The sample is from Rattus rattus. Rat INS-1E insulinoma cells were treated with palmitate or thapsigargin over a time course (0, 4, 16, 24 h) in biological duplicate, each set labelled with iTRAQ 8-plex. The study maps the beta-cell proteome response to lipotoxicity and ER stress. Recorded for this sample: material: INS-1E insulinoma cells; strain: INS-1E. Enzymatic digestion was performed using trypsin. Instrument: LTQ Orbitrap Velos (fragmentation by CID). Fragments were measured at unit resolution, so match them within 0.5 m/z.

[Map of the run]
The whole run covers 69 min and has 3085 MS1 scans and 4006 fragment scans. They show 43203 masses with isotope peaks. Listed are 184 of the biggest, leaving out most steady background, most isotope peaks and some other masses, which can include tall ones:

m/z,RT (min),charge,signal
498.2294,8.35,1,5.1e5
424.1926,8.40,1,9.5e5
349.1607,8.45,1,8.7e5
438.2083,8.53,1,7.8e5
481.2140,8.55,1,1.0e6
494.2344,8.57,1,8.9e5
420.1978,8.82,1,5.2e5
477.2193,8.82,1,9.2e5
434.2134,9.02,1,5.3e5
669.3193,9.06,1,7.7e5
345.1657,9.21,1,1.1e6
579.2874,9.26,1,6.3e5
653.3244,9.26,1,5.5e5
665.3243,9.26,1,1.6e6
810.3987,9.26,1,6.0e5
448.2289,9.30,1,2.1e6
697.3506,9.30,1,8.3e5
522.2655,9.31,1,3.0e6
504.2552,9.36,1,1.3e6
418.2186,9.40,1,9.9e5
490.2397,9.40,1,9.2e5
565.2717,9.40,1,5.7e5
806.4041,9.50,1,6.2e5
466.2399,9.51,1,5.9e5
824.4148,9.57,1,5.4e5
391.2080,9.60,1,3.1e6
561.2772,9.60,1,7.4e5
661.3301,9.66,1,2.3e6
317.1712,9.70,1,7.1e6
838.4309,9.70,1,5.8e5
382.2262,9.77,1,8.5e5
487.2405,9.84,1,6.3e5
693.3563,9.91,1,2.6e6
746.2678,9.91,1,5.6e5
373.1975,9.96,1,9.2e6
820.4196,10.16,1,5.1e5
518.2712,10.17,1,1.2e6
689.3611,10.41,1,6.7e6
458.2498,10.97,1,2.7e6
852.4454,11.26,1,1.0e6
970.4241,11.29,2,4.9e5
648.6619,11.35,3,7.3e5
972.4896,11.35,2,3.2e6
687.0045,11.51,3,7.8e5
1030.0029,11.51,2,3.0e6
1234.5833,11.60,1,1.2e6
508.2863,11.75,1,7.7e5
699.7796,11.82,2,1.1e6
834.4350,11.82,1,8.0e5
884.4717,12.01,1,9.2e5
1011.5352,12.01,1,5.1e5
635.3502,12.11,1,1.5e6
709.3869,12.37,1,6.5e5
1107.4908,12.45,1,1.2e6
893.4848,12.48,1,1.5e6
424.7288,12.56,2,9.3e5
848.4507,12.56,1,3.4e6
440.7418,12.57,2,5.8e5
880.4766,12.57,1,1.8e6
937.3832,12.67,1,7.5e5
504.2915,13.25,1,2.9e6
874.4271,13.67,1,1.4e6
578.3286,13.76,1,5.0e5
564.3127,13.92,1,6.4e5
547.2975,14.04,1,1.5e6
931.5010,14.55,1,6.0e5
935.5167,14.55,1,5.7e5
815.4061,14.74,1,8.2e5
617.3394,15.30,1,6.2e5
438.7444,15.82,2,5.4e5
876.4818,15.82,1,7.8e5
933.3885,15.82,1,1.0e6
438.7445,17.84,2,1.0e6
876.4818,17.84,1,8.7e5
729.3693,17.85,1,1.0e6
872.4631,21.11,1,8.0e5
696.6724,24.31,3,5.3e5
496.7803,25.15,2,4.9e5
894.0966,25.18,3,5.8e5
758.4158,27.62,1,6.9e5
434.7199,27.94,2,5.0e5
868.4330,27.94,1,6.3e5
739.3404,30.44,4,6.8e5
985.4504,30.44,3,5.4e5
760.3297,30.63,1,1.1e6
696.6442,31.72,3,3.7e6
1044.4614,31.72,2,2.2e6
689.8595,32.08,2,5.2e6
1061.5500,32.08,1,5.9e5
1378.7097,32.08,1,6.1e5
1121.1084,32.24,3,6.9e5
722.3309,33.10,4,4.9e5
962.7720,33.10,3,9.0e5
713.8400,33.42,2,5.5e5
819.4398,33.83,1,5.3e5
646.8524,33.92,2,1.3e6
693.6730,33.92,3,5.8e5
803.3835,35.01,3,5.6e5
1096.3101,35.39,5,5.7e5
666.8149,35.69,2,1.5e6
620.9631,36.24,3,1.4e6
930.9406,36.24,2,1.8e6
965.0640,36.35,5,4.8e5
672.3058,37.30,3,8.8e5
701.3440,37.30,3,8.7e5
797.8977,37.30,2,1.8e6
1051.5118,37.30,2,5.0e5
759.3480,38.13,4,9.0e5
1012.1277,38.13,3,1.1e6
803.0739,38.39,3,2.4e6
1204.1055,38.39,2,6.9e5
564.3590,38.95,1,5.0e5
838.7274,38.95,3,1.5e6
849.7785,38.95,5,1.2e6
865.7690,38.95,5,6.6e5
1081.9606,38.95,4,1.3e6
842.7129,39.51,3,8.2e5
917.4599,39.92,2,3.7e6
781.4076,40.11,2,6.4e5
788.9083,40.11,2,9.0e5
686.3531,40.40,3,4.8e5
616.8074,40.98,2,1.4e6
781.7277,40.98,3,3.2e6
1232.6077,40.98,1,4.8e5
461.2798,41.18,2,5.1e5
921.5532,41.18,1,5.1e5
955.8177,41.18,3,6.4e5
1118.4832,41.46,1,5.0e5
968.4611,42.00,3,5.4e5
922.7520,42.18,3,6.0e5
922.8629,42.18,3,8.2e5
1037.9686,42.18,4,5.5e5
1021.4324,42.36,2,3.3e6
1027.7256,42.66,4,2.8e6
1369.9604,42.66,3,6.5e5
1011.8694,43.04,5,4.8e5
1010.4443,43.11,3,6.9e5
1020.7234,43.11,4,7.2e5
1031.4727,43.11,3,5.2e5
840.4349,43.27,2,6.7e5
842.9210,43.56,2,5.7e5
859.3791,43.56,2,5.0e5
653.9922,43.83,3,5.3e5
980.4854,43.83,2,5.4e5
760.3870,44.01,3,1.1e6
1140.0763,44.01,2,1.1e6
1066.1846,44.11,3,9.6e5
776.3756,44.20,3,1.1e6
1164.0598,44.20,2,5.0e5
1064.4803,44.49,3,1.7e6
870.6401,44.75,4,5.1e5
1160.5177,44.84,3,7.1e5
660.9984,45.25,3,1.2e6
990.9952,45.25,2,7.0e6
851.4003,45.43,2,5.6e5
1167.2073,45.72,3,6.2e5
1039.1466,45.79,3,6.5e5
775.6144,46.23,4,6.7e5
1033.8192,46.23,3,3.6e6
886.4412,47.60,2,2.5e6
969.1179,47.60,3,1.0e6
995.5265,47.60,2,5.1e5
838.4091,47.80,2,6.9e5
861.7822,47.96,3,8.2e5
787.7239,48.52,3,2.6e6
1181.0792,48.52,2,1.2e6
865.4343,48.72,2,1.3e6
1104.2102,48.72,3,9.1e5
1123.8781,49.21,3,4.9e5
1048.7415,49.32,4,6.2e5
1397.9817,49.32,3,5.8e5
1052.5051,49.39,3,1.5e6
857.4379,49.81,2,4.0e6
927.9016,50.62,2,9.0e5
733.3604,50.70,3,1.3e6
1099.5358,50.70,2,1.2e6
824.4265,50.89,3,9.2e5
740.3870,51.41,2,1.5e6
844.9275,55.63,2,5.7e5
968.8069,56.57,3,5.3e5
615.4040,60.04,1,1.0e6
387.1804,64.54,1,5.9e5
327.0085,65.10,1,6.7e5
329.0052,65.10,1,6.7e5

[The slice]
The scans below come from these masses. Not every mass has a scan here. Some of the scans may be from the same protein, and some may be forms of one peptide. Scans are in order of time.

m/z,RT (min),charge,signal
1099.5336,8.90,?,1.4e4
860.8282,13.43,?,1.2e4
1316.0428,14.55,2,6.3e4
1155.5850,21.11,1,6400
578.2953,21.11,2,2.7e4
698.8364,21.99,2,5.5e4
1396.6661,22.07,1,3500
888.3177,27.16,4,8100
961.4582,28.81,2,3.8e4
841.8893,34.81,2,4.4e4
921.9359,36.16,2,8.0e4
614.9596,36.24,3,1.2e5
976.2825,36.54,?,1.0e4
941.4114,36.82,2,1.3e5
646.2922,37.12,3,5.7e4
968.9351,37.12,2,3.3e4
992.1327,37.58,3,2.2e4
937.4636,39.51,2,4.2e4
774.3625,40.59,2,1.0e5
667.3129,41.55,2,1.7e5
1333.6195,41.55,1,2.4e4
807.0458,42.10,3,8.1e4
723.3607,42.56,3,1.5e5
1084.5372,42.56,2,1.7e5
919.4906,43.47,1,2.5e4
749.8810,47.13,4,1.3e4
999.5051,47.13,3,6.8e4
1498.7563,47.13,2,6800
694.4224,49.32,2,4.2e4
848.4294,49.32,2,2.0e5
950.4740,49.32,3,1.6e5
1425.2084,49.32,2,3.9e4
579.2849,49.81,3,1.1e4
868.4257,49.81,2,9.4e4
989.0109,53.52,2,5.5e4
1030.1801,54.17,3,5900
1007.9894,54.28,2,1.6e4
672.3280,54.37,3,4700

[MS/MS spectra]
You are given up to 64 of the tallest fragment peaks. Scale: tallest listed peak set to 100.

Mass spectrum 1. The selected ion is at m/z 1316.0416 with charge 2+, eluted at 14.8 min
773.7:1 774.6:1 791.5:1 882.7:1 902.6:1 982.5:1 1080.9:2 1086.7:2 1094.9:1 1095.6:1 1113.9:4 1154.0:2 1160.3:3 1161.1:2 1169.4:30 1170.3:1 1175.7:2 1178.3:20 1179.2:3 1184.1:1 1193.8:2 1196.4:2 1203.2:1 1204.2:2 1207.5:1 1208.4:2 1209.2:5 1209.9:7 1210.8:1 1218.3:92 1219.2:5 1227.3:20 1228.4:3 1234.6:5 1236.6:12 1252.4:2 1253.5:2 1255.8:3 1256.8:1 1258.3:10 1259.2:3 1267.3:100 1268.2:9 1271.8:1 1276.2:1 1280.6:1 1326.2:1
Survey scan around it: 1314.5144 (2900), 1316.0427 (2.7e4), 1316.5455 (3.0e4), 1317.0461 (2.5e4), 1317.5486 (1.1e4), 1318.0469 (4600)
Rank 1: none found

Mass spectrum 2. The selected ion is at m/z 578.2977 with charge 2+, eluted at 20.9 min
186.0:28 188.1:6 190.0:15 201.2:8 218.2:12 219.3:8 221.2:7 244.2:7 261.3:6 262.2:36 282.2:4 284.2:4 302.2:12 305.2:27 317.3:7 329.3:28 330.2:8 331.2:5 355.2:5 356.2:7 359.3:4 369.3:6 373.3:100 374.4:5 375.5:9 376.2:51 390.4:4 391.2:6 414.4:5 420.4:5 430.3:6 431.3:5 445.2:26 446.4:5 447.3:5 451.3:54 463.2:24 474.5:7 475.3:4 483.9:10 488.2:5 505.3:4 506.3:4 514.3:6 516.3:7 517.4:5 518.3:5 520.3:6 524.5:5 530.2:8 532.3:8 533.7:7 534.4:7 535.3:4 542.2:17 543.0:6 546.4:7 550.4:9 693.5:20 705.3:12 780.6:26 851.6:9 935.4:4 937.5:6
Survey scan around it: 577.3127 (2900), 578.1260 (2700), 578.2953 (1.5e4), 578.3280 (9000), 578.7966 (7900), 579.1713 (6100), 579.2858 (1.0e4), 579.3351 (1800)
Rank 1: [Acetyl]-M[Oxidation]DASLEK[iTRAQ8plex]
P(correct): 95%
From: Pyridoxal-dependent decarboxylase domain-containing protein 1 (Pdxdc1, A0A1W2Q6L1, Rattus norvegicus)
Peaks accounted for: {"451.3": "y_1", "376.2": "b_3", "305.2": "b_2", "780.6": "y_4", "445.2": "b_4-H2O", "463.2": "b_4", "693.5": "y_3", "190.0": "b_1", "705.3": "b_6", "483.9": "y_6++", "851.6": "y_5", "446.4": "b_4-H2O M+1"}

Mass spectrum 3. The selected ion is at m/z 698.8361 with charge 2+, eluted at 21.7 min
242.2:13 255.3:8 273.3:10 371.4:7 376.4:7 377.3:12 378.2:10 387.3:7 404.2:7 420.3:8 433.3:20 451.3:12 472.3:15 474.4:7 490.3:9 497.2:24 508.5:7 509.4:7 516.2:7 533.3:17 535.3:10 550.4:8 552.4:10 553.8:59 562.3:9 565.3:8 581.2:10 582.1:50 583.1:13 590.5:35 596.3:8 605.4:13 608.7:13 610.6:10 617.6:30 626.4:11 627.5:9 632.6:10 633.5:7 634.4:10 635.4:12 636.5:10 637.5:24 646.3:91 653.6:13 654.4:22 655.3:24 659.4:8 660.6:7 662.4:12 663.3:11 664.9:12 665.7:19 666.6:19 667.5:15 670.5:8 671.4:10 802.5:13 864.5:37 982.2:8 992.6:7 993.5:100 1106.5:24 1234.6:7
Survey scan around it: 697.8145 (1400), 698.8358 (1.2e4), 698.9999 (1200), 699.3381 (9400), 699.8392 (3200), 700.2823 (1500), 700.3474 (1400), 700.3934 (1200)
Rank 1: [iTRAQ8plex]-QGDC[Carbamidomethyl]VELQGS
P(correct): 99%
From: 7-methylguanosine phosphate-specific 5'-nucleotidase (Nt5c3b, Q6AYP7, Rattus norvegicus)
Peaks accounted for: {"993.5": "b_6", "864.5": "b_5", "1106.5": "b_7", "433.3": "b_1", "533.3": "y_5", "472.3": "b_2-H2O", "605.4": "b_3", "273.3": "y_3-H2O", "490.3": "b_2", "516.2": "y_5-NH3", "387.3": "y_4-NH3", "404.2": "y_4", "1234.6": "b_8"}

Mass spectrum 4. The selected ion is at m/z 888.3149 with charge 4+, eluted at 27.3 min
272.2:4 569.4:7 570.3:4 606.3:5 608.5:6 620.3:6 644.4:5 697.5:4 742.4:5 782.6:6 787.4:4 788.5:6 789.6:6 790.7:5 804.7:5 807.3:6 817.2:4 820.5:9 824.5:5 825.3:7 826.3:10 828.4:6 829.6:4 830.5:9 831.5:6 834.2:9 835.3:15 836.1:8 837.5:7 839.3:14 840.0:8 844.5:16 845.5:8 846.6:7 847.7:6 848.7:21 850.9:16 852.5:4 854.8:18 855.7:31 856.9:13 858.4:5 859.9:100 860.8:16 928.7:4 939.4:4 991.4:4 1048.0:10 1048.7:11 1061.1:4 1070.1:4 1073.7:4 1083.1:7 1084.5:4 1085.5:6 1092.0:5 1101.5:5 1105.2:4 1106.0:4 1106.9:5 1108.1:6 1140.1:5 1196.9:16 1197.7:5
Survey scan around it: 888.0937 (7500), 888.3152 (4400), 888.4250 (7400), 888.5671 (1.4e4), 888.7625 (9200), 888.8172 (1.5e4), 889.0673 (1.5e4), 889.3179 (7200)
Rank 1: no confident match

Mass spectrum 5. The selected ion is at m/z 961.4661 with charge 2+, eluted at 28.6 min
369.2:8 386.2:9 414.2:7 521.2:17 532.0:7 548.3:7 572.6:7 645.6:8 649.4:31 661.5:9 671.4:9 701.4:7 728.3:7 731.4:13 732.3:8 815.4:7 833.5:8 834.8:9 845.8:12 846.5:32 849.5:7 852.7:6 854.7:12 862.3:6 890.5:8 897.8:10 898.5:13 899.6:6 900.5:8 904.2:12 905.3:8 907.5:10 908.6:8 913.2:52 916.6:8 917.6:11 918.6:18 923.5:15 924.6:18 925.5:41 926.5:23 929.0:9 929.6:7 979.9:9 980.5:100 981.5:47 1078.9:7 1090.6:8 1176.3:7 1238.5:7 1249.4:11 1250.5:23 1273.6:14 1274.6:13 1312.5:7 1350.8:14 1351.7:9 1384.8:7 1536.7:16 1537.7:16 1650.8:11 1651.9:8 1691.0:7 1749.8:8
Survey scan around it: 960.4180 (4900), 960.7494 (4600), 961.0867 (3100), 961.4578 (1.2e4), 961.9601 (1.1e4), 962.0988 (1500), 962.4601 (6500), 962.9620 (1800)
Rank 1: [iTRAQ8plex]-TDQPSM[Oxidation]PGDTSVNGPV
P(correct): 85%
From: Protein phosphatase 6, regulatory subunit 3 (Ppp6r3, A0ABK0LZ23, Rattus norvegicus)
Peaks accounted for: {"980.5": "b_6", "981.5": "b_6 M+1", "925.5": "y_10-NH3", "649.4": "b_3", "926.5": "y_10-NH3 M+1", "924.6": "y_10-H2O", "521.2": "b_2", "1537.7": "b_12 M+1", "1536.7": "b_12", "1273.6": "y_13", "1350.8": "b_10", "1274.6": "y_13 M+1", "1650.8": "b_13", "1351.7": "b_10 M+1", "386.2": "y_4", "1651.9": "b_13 M+1", "369.2": "y_4-NH3", "833.5": "b_5", "728.3": "b_4-H2O", "815.4": "b_5-H2O", "1384.8": "y_14-NH3"}

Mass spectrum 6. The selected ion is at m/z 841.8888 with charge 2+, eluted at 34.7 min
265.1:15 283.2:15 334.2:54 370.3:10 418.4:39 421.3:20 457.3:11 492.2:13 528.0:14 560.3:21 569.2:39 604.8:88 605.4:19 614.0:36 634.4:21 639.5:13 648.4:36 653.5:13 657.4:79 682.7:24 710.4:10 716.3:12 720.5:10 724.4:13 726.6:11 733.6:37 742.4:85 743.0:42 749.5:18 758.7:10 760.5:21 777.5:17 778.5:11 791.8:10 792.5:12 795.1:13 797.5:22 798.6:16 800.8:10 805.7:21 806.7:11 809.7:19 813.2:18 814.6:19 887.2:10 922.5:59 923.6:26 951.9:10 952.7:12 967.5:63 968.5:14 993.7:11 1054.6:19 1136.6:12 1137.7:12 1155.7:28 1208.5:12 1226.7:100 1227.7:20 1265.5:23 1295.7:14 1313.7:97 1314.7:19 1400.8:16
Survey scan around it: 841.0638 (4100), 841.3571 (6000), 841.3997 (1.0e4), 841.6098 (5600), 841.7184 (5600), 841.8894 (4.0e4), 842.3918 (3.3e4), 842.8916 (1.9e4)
Rank 1: [iTRAQ8plex]-LSEDAM[Oxidation]STASSTY
P(correct): 99%
From: Serine/threonine-protein phosphatase 4 regulatory subunit 1 (Ppp4r1, Q8VI02, Rattus norvegicus)
Peaks accounted for: {"1226.7": "b_9", "1313.7": "b_10", "967.5": "b_6", "418.4": "b_1", "1155.7": "b_8", "1265.5": "y_12", "634.4": "b_3", "1227.7": "b_9 M+1", "1054.6": "b_7", "1314.7": "b_10 M+1", "749.5": "b_4", "1400.8": "b_11", "283.2": "y_2", "265.1": "y_2-H2O", "1295.7": "b_10-H2O", "968.5": "b_6 M+1", "792.5": "a_5", "1137.7": "b_8-H2O", "1208.5": "b_9-H2O", "716.3": "y_7", "457.3": "y_4", "370.3": "y_3"}

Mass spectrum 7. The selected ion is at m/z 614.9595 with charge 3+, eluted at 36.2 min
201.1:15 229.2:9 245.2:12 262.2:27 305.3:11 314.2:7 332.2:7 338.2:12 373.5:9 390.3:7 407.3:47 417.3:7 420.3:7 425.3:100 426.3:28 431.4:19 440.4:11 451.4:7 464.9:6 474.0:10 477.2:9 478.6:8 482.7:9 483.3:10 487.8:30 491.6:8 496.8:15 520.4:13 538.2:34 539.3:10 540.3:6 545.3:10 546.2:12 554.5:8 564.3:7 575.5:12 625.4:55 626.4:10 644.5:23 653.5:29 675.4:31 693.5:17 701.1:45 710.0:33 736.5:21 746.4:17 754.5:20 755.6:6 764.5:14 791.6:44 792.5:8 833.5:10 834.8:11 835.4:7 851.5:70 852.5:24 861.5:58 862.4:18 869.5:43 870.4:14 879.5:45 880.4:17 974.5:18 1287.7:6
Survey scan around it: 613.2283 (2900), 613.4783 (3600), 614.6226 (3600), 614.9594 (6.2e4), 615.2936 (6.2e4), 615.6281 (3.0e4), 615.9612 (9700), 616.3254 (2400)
Rank 1: [Acetyl]-IFEDC[Carbamidomethyl]GSMPSEPK[iTRAQ8plex]
P(correct): 90%
From: Sodium/potassium-transporting ATPase subunit beta-1 (Atp1b1, P07340, Rattus norvegicus)
Peaks accounted for: {"851.5": "b_7", "861.5": "y_5", "487.8": "y_6-H2O++", "852.5": "b_7 M+1", "431.4": "y_5++", "862.4": "y_5 M+1", "746.4": "y_4-H2O or b_6-H2O", "496.8": "y_6++", "764.5": "y_4", "482.7": "b_8-H2O++", "491.6": "b_8++", "835.4": "y_12-H2O++", "451.4": "y_1", "417.3": "b_7-H2O++"}

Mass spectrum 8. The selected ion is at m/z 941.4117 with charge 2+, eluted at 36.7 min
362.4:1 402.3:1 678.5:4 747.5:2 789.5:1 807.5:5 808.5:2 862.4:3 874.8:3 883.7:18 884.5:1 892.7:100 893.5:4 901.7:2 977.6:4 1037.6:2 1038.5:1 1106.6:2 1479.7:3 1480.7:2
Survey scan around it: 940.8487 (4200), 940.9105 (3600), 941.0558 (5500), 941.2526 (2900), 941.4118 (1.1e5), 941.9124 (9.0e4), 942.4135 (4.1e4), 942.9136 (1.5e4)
Rank 1: [iTRAQ8plex]-GSGTAS[Phospho]DDEFENLR
P(correct): 55%
Runners-up: [iTRAQ8plex]-GS[Phospho]GTASDDEFENLR, 40%
The doubt is over which residue is modified.
From: E3 ubiquitin-protein ligase HUWE1 (Huwe1, P51593, Rattus norvegicus)
Fragments explained for the first candidate: {"892.7": "prec-H3PO4++", "807.5": "y_6", "977.6": "b_8-H3PO4", "862.4": "b_7-H3PO4", "1480.7": "b_11", "808.5": "y_6 M+1", "1037.6": "y_8", "747.5": "b_6-H3PO4", "789.5": "y_6-H2O", "362.4": "b_1", "1038.5": "y_8 M+1", "402.3": "y_3"}

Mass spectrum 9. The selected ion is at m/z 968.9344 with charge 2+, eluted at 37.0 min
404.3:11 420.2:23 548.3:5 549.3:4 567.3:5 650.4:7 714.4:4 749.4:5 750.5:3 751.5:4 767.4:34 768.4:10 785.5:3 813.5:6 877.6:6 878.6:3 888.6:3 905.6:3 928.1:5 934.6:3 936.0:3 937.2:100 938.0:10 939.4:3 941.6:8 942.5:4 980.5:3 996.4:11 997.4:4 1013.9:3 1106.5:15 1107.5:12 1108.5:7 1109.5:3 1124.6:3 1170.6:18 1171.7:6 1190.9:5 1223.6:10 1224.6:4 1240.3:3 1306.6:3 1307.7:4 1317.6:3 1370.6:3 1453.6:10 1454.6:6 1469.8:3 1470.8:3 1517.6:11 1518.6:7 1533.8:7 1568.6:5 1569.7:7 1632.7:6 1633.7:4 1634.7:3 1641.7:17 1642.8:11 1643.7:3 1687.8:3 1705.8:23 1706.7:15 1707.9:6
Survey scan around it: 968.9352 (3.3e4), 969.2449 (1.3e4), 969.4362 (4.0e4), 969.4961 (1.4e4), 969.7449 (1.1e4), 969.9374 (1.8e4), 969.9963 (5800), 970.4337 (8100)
Rank 1: [iTRAQ8plex]-DFM[Oxidation]VQGGDFSEGN[Deamidated]GR
P(correct): 98%
From: Peptidyl-prolyl cis-trans isomerase G (Ppig, O55035, Rattus norvegicus)
Peaks accounted for: {"767.4": "y_7", "1705.8": "b_13", "420.2": "b_1", "1170.6": "b_8", "1706.7": "b_13 M+1", "1106.5": "y_11-H2O", "1107.5": "y_11-H2O M+1", "996.4": "y_10", "404.3": "y_4", "1517.6": "y_14", "768.4": "y_7 M+1", "1223.6": "y_12", "941.6": "b_5", "1533.8": "b_11", "1518.6": "y_14 M+1", "1171.7": "b_8 M+1", "813.5": "b_4", "749.4": "y_7-H2O", "567.3": "b_2", "714.4": "b_3", "942.5": "b_5 M+1", "997.4": "y_10 M+1", "1224.6": "y_12 M+1", "939.4": "y_9", "980.5": "b_6-H2O", "1317.6": "b_9", "1124.6": "y_11", "785.5": "a_4", "1687.8": "b_13-H2O", "1370.6": "y_13"}

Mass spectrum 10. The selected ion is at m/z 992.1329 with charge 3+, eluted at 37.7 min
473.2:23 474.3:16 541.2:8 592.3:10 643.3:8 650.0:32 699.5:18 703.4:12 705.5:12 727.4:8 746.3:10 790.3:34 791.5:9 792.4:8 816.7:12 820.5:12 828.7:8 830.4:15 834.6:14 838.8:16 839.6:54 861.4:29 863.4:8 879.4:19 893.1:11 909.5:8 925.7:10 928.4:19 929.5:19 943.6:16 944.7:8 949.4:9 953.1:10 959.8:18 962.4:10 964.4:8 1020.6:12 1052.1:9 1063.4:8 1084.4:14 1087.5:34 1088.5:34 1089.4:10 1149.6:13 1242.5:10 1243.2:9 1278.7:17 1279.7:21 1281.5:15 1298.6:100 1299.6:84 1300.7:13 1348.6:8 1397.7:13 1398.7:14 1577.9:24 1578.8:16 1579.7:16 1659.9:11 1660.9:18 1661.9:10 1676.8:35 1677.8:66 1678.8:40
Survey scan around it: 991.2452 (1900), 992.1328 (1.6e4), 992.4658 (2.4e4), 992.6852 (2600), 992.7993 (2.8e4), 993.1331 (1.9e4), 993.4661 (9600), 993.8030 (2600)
Rank 1: [iTRAQ8plex]-SLSLEGEEENGQVPNPEASDDPNSR
P(correct): 99%
From: Eukaryotic translation initiation factor 2D (Eif2d, Q5PPG7, Rattus norvegicus)
Peaks accounted for: {"1298.6": "y_12", "1299.6": "y_12 M+1", "1676.8": "b_13", "1087.5": "y_10", "790.3": "y_7", "650.0": "y_12++", "861.4": "y_8", "1577.9": "b_12", "473.2": "y_4", "699.5": "y_13++", "1278.7": "b_9", "1578.8": "b_12 M+1", "838.8": "b_13++", "1281.5": "y_12-NH3", "834.6": "b_5", "1397.7": "y_13", "1149.6": "b_8", "1020.6": "b_7", "703.4": "y_6", "705.5": "b_4", "592.3": "b_3", "863.4": "a_6"}

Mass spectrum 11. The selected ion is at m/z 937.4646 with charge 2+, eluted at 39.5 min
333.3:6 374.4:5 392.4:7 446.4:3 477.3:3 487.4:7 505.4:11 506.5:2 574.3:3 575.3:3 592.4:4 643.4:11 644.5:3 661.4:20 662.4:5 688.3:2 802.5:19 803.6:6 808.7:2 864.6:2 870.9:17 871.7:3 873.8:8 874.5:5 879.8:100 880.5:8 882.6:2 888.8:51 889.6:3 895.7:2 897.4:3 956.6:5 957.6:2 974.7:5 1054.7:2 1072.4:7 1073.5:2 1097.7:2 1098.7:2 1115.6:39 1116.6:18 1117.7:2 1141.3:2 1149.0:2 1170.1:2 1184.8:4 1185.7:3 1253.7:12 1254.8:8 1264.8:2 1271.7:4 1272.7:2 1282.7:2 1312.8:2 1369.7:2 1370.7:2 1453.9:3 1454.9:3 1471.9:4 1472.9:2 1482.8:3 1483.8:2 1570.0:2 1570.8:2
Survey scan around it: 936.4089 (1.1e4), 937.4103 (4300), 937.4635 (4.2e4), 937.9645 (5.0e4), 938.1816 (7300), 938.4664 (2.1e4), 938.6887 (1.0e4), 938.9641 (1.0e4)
Rank 1: [iTRAQ8plex]-SLSS[Phospho]PTDNLELSAR
P(correct): 98%
From: ARF GTPase-activating protein GIT1 (Git1, Q9Z272, Rattus norvegicus)
Peaks accounted for: {"888.8": "prec-H3PO4++", "1115.6": "y_10", "661.4": "b_4-H3PO4", "802.5": "y_7", "1116.6": "y_10 M+1", "505.4": "b_2", "392.4": "b_1", "487.4": "b_2-H2O", "1072.4": "b_7", "803.6": "y_7 M+1", "333.3": "y_3", "974.7": "b_7-H3PO4", "662.4": "b_4-H3PO4 M+1", "1184.8": "y_11-H3PO4", "592.4": "b_3", "1271.7": "y_12-H3PO4", "1185.7": "y_11-H3PO4 M+1", "446.4": "y_4", "477.3": "a_2", "575.3": "y_5", "1482.8": "y_13", "574.3": "b_3-H2O", "1369.7": "y_12", "1097.7": "y_10-H2O", "1370.7": "y_12 M+1", "506.5": "b_2 M+1", "1272.7": "y_12-H3PO4 M+1", "1073.5": "b_7 M+1", "1483.8": "y_13 M+1"}

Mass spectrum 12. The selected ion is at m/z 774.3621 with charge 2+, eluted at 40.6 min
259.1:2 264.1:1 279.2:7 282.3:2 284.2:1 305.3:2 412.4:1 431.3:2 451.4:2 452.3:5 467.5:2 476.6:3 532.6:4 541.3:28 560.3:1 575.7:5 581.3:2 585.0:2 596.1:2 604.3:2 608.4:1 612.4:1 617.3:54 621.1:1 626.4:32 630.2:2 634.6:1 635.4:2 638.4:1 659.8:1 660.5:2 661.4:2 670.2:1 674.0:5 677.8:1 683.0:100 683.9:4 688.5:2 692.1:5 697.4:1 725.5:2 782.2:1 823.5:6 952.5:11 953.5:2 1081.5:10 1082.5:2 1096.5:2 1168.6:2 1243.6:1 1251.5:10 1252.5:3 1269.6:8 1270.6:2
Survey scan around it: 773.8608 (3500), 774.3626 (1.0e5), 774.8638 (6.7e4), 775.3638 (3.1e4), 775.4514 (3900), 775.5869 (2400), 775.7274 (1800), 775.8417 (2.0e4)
Rank 1: [iTRAQ8plex]-M[Oxidation]EGNAEESTLF
P(correct): 99%
From: Clathrin heavy chain 1 (Cltc, P11442, Rattus norvegicus)
Peaks accounted for: {"952.5": "b_6", "1251.5": "b_9-H2O", "1081.5": "b_7", "1269.6": "b_9", "279.2": "y_2", "823.5": "b_5", "452.3": "b_1", "1082.5": "b_7 M+1", "581.3": "b_2", "725.5": "y_6", "1270.6": "b_9 M+1", "953.5": "b_6 M+1"}

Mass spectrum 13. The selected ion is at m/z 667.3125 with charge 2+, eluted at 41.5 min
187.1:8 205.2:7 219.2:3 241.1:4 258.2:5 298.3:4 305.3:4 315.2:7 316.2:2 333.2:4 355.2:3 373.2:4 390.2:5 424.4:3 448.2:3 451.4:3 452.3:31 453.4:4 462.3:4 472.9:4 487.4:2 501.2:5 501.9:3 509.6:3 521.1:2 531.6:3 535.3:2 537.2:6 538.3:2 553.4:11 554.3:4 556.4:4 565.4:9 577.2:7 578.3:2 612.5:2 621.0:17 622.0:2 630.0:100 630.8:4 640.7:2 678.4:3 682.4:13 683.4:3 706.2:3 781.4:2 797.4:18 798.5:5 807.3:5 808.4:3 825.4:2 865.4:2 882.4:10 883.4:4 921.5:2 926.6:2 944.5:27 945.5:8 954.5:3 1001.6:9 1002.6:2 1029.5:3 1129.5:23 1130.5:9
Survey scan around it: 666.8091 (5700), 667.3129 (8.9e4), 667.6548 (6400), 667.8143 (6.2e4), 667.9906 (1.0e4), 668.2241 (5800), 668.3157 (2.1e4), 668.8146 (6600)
Rank 1: [iTRAQ8plex]-FTEDFGQEG
P(correct): 99%
From: Vacuolar protein sorting 4 homolog B (Vps4b, A0ABK0L781, Rattus norvegicus)
Peaks accounted for: {"452.3": "b_1", "944.5": "b_5", "1129.5": "b_7", "797.4": "b_4", "682.4": "b_3", "553.4": "b_2", "882.4": "y_8", "1001.6": "b_6", "1130.5": "b_7 M+1", "187.1": "y_2-H2O", "945.5": "b_5 M+1", "315.2": "y_3-H2O", "205.2": "y_2", "537.2": "y_5", "390.2": "y_4", "798.5": "b_4 M+1", "453.4": "b_1 M+1", "883.4": "y_8 M+1", "373.2": "y_4-NH3", "554.3": "b_2 M+1", "333.2": "y_3", "683.4": "b_3 M+1", "424.4": "a_1", "535.3": "b_2-H2O", "538.3": "y_5 M+1", "781.4": "y_7", "926.6": "b_5-H2O", "1002.6": "b_6 M+1", "865.4": "y_8-NH3"}

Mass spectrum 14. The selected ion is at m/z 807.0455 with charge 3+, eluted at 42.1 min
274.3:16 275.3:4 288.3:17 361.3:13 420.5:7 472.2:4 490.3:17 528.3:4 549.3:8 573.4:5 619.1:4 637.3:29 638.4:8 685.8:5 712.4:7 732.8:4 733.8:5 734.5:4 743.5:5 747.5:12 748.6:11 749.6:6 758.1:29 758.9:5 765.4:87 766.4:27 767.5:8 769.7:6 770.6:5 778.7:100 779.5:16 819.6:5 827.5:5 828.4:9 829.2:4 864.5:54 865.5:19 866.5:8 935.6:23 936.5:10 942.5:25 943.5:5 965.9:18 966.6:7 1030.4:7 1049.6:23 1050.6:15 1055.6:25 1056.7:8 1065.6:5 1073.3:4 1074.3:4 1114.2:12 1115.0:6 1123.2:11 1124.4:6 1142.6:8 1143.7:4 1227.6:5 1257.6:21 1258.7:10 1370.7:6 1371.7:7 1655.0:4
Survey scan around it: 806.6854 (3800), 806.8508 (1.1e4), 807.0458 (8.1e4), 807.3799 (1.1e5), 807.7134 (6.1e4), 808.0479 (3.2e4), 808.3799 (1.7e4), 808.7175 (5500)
Rank 1: [iTRAQ8plex]-DEYDDLSDLNAVQM[Oxidation]ESVR
P(correct): 99%
From: Membrane-associated progesterone receptor component 2 (Pgrmc2, Q5XIU9, Rattus norvegicus)
Peaks accounted for: {"778.7": "b_11++", "765.4": "y_6", "864.5": "y_7", "637.3": "y_5", "766.4": "y_6 M+1", "1055.6": "b_6", "942.5": "b_5", "935.6": "y_8", "1049.6": "y_9", "1257.6": "b_8", "865.5": "y_7 M+1", "965.9": "b_14++", "490.3": "y_4", "274.3": "y_2", "1050.6": "y_9 M+1", "361.3": "y_3", "747.5": "y_6-H2O", "1114.2": "b_17-H2O++", "1123.2": "b_17++", "936.5": "y_8 M+1", "1258.7": "b_8 M+1", "549.3": "b_2", "1056.7": "b_6 M+1", "638.4": "y_5 M+1", "1142.6": "b_7", "712.4": "b_3", "420.5": "b_1", "1370.7": "b_9", "685.8": "b_9++", "827.5": "b_4", "943.5": "b_5 M+1", "1655.0": "b_12", "528.3": "b_6++", "1143.7": "b_7 M+1"}

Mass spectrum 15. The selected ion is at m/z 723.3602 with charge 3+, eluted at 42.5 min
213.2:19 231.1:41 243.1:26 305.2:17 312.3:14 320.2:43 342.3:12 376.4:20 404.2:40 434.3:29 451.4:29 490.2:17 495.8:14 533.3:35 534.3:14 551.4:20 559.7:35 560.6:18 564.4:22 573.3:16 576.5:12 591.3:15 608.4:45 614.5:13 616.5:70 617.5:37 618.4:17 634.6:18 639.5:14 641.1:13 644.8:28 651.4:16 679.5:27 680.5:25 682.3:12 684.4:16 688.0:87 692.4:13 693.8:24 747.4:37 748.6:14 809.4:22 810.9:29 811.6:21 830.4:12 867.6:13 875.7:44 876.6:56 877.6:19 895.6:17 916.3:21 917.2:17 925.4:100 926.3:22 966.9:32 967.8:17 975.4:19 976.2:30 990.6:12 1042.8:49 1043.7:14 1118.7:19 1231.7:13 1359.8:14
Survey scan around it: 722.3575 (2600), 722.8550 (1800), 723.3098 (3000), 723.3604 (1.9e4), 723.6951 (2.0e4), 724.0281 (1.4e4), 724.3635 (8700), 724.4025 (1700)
Rank 1: [iTRAQ8plex]-EVTLENQLQNM[Oxidation]EVTEA
P(correct): 99%
From: Serine--tRNA ligase, cytoplasmic (Sars1, Q6P799, Rattus norvegicus)
Peaks accounted for: {"925.4": "b_13++", "616.5": "b_8++", "876.6": "b_5", "875.7": "b_12++", "320.2": "y_3", "747.4": "b_4", "533.3": "b_2", "966.9": "b_14-H2O++", "434.3": "b_1", "810.9": "b_11++", "809.4": "y_7", "975.4": "b_14++", "1118.7": "b_7", "877.6": "b_5 M+1", "534.3": "b_2 M+1", "1359.8": "b_9", "748.6": "b_4 M+1", "1231.7": "b_8", "990.6": "b_6"}

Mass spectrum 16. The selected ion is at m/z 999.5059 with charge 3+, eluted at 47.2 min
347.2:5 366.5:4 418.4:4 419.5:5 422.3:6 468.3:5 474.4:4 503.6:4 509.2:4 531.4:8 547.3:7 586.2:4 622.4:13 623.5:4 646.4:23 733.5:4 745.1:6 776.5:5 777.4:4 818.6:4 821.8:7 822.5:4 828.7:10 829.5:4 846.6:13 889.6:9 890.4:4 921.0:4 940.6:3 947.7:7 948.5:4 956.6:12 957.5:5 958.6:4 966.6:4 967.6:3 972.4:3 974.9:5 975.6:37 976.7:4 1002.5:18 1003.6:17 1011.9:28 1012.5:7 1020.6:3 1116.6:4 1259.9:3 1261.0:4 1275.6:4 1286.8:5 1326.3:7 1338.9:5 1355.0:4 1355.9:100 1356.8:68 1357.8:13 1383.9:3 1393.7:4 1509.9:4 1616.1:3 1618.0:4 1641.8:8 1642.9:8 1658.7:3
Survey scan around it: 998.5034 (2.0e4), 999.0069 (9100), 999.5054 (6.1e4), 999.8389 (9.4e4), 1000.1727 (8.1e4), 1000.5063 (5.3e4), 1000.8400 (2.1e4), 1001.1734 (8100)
Rank 1: [iTRAQ8plex]-LLDSLEPPGEPGPSTSIPENDTVDGR
P(correct): 90%
From: RCG52996, isoform CRA_a (Tfg, Q6AYR1, Rattus norvegicus)
Peaks accounted for: {"1355.9": "b_10", "1356.8": "b_10 M+1", "975.6": "b_6", "1011.9": "y_20++", "646.4": "b_3", "1002.5": "y_9", "846.6": "b_5", "1641.8": "y_16", "1642.9": "y_16 M+1", "531.4": "b_2", "547.3": "y_5", "347.2": "y_3", "776.5": "y_7", "418.4": "b_1", "818.6": "a_5", "976.7": "b_6 M+1", "733.5": "b_4", "1509.9": "b_12"}

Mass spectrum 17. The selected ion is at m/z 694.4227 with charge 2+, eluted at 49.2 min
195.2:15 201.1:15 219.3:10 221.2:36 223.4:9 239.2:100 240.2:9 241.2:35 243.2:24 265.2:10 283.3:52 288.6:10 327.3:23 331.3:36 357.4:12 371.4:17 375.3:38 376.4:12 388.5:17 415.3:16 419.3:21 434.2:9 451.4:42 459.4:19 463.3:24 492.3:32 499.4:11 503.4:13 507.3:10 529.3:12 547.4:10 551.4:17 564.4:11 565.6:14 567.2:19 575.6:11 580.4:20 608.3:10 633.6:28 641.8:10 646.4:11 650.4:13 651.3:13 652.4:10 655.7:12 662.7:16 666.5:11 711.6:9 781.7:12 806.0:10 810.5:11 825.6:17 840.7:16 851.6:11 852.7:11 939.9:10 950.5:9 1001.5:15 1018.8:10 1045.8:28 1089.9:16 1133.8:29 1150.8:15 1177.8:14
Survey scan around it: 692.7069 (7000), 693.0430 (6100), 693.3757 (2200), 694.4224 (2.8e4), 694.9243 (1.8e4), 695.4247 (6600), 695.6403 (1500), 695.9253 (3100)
Rank 1: not identified

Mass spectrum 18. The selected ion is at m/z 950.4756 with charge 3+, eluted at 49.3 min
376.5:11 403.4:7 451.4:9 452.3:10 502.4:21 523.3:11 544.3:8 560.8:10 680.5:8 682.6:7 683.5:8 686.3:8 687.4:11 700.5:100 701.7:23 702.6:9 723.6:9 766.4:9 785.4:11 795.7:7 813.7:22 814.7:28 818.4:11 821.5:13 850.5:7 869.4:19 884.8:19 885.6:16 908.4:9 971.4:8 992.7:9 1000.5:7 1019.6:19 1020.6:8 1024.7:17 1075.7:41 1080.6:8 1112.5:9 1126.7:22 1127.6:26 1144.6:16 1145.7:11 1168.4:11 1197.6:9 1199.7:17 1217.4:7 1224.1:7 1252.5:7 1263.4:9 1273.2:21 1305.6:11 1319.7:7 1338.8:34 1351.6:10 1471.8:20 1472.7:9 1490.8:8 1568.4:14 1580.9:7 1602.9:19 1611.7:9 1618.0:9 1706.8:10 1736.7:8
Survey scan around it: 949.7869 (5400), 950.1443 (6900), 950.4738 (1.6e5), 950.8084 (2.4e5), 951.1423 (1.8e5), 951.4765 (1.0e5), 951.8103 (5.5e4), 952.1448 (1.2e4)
Rank 1: [iTRAQ8plex]-M[Oxidation]AYVVDLDDEYADTDIPTTLIR
P(correct): 99%
From: Protein Red (Ik, Q66HG8, Rattus norvegicus)
Peaks accounted for: {"700.5": "y_6", "1075.7": "b_16++", "1127.6": "y_10-NH3", "701.7": "y_6 M+1", "1126.7": "y_10-H2O", "813.7": "y_7", "502.4": "y_4", "1471.8": "b_10", "869.4": "y_15++", "1199.7": "y_21++ or a_8", "1144.6": "y_10", "523.3": "b_2", "785.4": "b_4", "1145.7": "y_10 M+1", "452.3": "b_1", "1472.7": "b_10 M+1", "1112.5": "b_7", "683.5": "y_6-NH3", "686.3": "b_3", "1490.8": "y_13-NH3", "795.7": "y_7-H2O", "682.6": "y_6-H2O"}

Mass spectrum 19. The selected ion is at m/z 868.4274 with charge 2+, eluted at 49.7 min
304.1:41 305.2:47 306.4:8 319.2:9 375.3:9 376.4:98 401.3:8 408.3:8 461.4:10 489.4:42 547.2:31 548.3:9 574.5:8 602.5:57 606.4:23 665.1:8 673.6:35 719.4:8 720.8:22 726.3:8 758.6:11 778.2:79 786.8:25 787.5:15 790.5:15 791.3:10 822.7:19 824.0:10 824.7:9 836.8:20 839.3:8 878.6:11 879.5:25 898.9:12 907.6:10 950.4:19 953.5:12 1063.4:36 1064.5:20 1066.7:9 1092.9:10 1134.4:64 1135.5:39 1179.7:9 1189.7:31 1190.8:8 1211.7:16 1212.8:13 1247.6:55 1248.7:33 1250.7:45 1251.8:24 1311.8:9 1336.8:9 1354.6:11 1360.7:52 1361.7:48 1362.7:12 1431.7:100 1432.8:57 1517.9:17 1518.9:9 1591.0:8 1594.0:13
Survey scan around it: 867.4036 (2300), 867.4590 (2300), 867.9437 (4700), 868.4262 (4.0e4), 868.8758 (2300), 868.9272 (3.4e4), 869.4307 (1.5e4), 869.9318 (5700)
Rank 1: [iTRAQ8plex]-ALLAIC[Carbamidomethyl]AGDVEDY + a sodium ion in place of a proton (+21.982 Da) (site open)
P(correct): 90%
From: Annexin A10 (Anxa10, A0ABK0L9T9, Rattus norvegicus)
Peaks accounted for: {"376.4": "b_1", "1134.4": "y_10", "602.5": "b_3", "1247.6": "y_11", "1360.7": "y_12", "1361.7": "y_12 M+1", "489.4": "b_2", "1135.5": "y_10 M+1", "1063.4": "y_9", "673.6": "b_4", "1248.7": "y_11 M+1", "1189.7": "b_9", "547.2": "y_4", "786.8": "b_5", "1064.5": "y_9 M+1", "950.4": "y_8", "790.5": "y_7", "758.6": "a_5", "461.4": "a_2", "319.2": "y_2", "548.3": "y_4 M+1", "1190.8": "b_9 M+1", "574.5": "a_3", "719.4": "y_6"}

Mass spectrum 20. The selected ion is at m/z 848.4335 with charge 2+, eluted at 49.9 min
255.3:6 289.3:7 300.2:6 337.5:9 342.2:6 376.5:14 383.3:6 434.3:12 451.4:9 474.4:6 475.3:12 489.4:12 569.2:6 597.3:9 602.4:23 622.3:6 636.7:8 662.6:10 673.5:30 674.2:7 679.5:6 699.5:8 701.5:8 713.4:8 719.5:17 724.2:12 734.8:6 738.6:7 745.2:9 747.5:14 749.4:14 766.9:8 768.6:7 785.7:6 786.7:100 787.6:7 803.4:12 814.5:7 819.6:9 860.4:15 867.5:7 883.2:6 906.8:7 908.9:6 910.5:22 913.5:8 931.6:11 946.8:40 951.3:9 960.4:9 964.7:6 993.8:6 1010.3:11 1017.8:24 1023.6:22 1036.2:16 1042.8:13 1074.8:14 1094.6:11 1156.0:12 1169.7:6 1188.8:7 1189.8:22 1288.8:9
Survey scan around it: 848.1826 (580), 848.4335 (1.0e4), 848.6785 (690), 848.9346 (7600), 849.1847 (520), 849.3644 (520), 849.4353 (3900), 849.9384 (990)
Rank 1: [iTRAQ8plex]-ALLAIC[Carbamidomethyl]AGDVED[Dehydrated]Y
P(correct): 45%
Runners-up: [iTRAQ8plex]-ALLAIC[Carbamidomethyl]AGDVE[Dehydrated]DY, 35%
The doubt is over which residue is modified.
From: Annexin A10 (Anxa10, A0ABK0L9T9, Rattus norvegicus), if the peptide is right
Fragments explained for the first candidate: {"786.7": "b_5", "946.8": "b_6", "673.5": "b_4", "1017.8": "b_7", "602.4": "b_3", "910.5": "y_8", "1189.8": "b_9", "1023.6": "y_9", "1074.8": "b_8", "376.5": "b_1", "489.4": "y_4-H2O or b_2", "1094.6": "y_10", "1288.8": "b_10", "768.6": "b_5-H2O", "787.6": "b_5 M+1", "679.5": "y_6", "622.3": "y_5"}

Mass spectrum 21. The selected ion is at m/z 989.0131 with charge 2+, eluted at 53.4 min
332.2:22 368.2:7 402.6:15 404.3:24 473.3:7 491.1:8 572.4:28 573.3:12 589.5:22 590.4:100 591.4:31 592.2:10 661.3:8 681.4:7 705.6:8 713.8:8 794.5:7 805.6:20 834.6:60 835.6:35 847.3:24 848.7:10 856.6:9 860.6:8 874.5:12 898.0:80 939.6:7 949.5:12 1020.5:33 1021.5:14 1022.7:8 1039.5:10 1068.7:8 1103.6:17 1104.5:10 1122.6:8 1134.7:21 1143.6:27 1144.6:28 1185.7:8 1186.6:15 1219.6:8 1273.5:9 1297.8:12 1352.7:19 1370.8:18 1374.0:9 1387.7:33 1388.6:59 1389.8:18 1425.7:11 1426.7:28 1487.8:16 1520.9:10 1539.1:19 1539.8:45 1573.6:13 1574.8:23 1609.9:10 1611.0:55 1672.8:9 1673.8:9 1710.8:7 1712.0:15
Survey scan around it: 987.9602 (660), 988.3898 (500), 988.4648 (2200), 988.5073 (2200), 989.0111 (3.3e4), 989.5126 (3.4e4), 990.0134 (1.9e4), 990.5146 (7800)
Rank 1: [iTRAQ8plex]-VSVPFPDSYEIATTF
P(correct): 99%
From: Signal peptidase complex subunit 3 (Spcs3, Q568Z4, Rattus norvegicus)
Peaks accounted for: {"590.4": "b_3", "834.6": "b_5", "835.6": "b_5 M+1", "1387.7": "y_12", "591.4": "b_3 M+1", "572.4": "b_3-H2O", "1143.6": "y_10", "404.3": "b_1", "573.3": "b_3-H2O M+1", "1425.7": "b_10", "1609.9": "b_12", "1520.9": "b_11-H2O", "681.4": "y_6", "1710.8": "b_13", "368.2": "y_3", "473.3": "b_2-H2O"}

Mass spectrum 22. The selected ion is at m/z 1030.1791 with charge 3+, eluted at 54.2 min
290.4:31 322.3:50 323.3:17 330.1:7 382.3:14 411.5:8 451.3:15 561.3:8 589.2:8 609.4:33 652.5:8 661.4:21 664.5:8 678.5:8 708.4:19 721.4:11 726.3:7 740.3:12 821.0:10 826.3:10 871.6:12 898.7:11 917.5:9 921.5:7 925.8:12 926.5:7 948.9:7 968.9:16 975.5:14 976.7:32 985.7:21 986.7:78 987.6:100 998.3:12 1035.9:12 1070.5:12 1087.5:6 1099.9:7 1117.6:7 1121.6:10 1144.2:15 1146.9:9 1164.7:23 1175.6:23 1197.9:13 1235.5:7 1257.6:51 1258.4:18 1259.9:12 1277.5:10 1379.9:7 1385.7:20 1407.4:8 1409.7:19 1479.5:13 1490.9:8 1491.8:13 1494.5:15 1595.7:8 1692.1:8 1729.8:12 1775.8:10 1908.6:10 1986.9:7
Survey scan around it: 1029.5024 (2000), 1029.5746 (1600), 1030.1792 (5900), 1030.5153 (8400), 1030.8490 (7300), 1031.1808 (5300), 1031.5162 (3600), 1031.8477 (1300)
Rank 1: no confident match

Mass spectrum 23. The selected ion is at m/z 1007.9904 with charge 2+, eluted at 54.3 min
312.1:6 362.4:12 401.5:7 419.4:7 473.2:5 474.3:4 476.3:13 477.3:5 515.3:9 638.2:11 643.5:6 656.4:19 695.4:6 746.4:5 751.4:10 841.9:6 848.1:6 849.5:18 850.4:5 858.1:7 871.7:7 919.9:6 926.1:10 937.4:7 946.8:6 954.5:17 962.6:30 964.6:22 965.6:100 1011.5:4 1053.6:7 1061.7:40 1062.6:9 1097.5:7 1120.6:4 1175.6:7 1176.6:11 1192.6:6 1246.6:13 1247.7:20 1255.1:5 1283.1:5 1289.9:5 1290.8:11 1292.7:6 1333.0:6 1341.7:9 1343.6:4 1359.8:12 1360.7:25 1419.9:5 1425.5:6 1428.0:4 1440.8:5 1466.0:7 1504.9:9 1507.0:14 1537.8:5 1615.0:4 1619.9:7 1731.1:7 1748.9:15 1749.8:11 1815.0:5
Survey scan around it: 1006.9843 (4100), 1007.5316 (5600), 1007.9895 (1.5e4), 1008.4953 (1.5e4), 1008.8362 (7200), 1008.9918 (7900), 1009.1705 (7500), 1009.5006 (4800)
Rank 1: [iTRAQ8plex]-NNSNDIVNAIM[Oxidation]ELTM[Oxidation]
P(correct): 99%
From: Nascent polypeptide associated complex subunit alpha (Naca, M0R9L0, Rattus norvegicus)
Peaks accounted for: {"1061.7": "b_7", "962.6": "b_6", "656.4": "y_5", "849.5": "b_5", "954.5": "y_8", "1748.9": "b_13", "1507.0": "b_11", "1246.6": "b_9", "1359.8": "b_10", "362.4": "y_3-H2O", "1749.8": "b_13 M+1", "751.4": "y_6-H2O", "1341.7": "b_10-H2O", "1062.6": "b_7 M+1", "515.3": "b_2-H2O", "419.4": "b_1", "1731.1": "b_13-H2O", "937.4": "y_8-NH3", "1053.6": "y_9", "1175.6": "b_8", "850.4": "b_5 M+1"}

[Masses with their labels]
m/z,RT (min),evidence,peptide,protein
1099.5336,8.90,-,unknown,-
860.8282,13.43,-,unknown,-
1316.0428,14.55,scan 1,unknown,-
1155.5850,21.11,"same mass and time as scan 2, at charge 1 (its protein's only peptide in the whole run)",[Acetyl]-M[Oxidation]DASLEK[iTRAQ8plex],Pdxdc1 (rests on one peptide)
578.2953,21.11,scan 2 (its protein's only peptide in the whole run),[Acetyl]-M[Oxidation]DASLEK[iTRAQ8plex],Pdxdc1 (rests on one peptide)
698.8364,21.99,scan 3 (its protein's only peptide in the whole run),[iTRAQ8plex]-QGDC[Carbamidomethyl]VELQGS,Nt5c3b (rests on one peptide)
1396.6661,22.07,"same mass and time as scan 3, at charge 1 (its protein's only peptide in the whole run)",[iTRAQ8plex]-QGDC[Carbamidomethyl]VELQGS,Nt5c3b (rests on one peptide)
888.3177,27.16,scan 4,unknown,-
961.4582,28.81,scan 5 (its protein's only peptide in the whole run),[iTRAQ8plex]-TDQPSM[Oxidation]PGDTSVNGPV,Ppp6r3 (rests on one peptide)
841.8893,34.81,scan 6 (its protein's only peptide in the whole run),[iTRAQ8plex]-LSEDAM[Oxidation]STASSTY,Ppp4r1 (rests on one peptide)
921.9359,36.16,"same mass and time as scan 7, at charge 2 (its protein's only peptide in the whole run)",[Acetyl]-IFEDC[Carbamidomethyl]GSMPSEPK[iTRAQ8plex],Atp1b1 (rests on one peptide)
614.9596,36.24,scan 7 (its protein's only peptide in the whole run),[Acetyl]-IFEDC[Carbamidomethyl]GSMPSEPK[iTRAQ8plex],Atp1b1 (rests on one peptide)
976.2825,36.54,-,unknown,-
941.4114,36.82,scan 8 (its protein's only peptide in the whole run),[iTRAQ8plex]-GSGTAS[Phospho]DDEFENLR (site uncertain),Huwe1 (rests on one peptide)
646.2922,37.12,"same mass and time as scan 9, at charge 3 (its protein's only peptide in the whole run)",[iTRAQ8plex]-DFM[Oxidation]VQGGDFSEGN[Deamidated]GR,Ppig (rests on one peptide)
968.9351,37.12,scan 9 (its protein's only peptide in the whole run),[iTRAQ8plex]-DFM[Oxidation]VQGGDFSEGN[Deamidated]GR,Ppig (rests on one peptide)
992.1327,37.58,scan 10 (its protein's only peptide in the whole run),[iTRAQ8plex]-SLSLEGEEENGQVPNPEASDDPNSR,Eif2d (rests on one peptide)
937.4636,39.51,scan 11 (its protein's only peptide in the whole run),[iTRAQ8plex]-SLSS[Phospho]PTDNLELSAR,Git1 (rests on one peptide)
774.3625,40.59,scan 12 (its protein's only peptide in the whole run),[iTRAQ8plex]-M[Oxidation]EGNAEESTLF,Cltc (rests on one peptide)
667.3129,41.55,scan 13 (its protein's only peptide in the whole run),[iTRAQ8plex]-FTEDFGQEG,Vps4b (rests on one peptide)
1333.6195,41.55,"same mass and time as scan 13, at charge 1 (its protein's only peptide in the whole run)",[iTRAQ8plex]-FTEDFGQEG,Vps4b (rests on one peptide)
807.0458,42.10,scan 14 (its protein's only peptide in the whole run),[iTRAQ8plex]-DEYDDLSDLNAVQM[Oxidation]ESVR,Pgrmc2 (rests on one peptide)
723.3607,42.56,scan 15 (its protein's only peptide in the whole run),[iTRAQ8plex]-EVTLENQLQNM[Oxidation]EVTEA,Sars1 (rests on one peptide)
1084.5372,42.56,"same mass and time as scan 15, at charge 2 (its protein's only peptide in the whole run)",[iTRAQ8plex]-EVTLENQLQNM[Oxidation]EVTEA,Sars1 (rests on one peptide)
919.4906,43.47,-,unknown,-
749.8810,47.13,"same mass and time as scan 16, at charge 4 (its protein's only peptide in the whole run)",[iTRAQ8plex]-LLDSLEPPGEPGPSTSIPENDTVDGR,Tfg (rests on one peptide)
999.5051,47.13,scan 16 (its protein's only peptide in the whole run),[iTRAQ8plex]-LLDSLEPPGEPGPSTSIPENDTVDGR,Tfg (rests on one peptide)
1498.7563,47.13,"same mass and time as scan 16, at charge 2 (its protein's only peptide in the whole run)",[iTRAQ8plex]-LLDSLEPPGEPGPSTSIPENDTVDGR,Tfg (rests on one peptide)
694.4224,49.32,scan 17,unknown,-
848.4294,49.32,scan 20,[iTRAQ8plex]-ALLAIC[Carbamidomethyl]AGDVED[Dehydrated]Y (only a guess),"Anxa10, if the peptide is right"
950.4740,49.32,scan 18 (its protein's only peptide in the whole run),[iTRAQ8plex]-M[Oxidation]AYVVDLDDEYADTDIPTTLIR,Ik (rests on one peptide)
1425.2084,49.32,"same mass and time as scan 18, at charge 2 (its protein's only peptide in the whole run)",[iTRAQ8plex]-M[Oxidation]AYVVDLDDEYADTDIPTTLIR,Ik (rests on one peptide)
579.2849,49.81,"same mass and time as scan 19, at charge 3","[iTRAQ8plex]-ALLAIC[Carbamidomethyl]AGDVEDY and a sodium ion in place of a proton (+21.982 Da), position not fixed by the fragments",Anxa10
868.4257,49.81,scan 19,"[iTRAQ8plex]-ALLAIC[Carbamidomethyl]AGDVEDY and a sodium ion in place of a proton (+21.982 Da), position not fixed by the fragments",Anxa10
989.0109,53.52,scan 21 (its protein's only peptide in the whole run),[iTRAQ8plex]-VSVPFPDSYEIATTF,Spcs3 (rests on one peptide)
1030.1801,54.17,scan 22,unknown,-
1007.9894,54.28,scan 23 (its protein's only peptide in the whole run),[iTRAQ8plex]-NNSNDIVNAIM[Oxidation]ELTM[Oxidation],Naca (rests on one peptide)
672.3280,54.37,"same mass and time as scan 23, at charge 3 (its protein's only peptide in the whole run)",[iTRAQ8plex]-NNSNDIVNAIM[Oxidation]ELTM[Oxidation],Naca (rests on one peptide)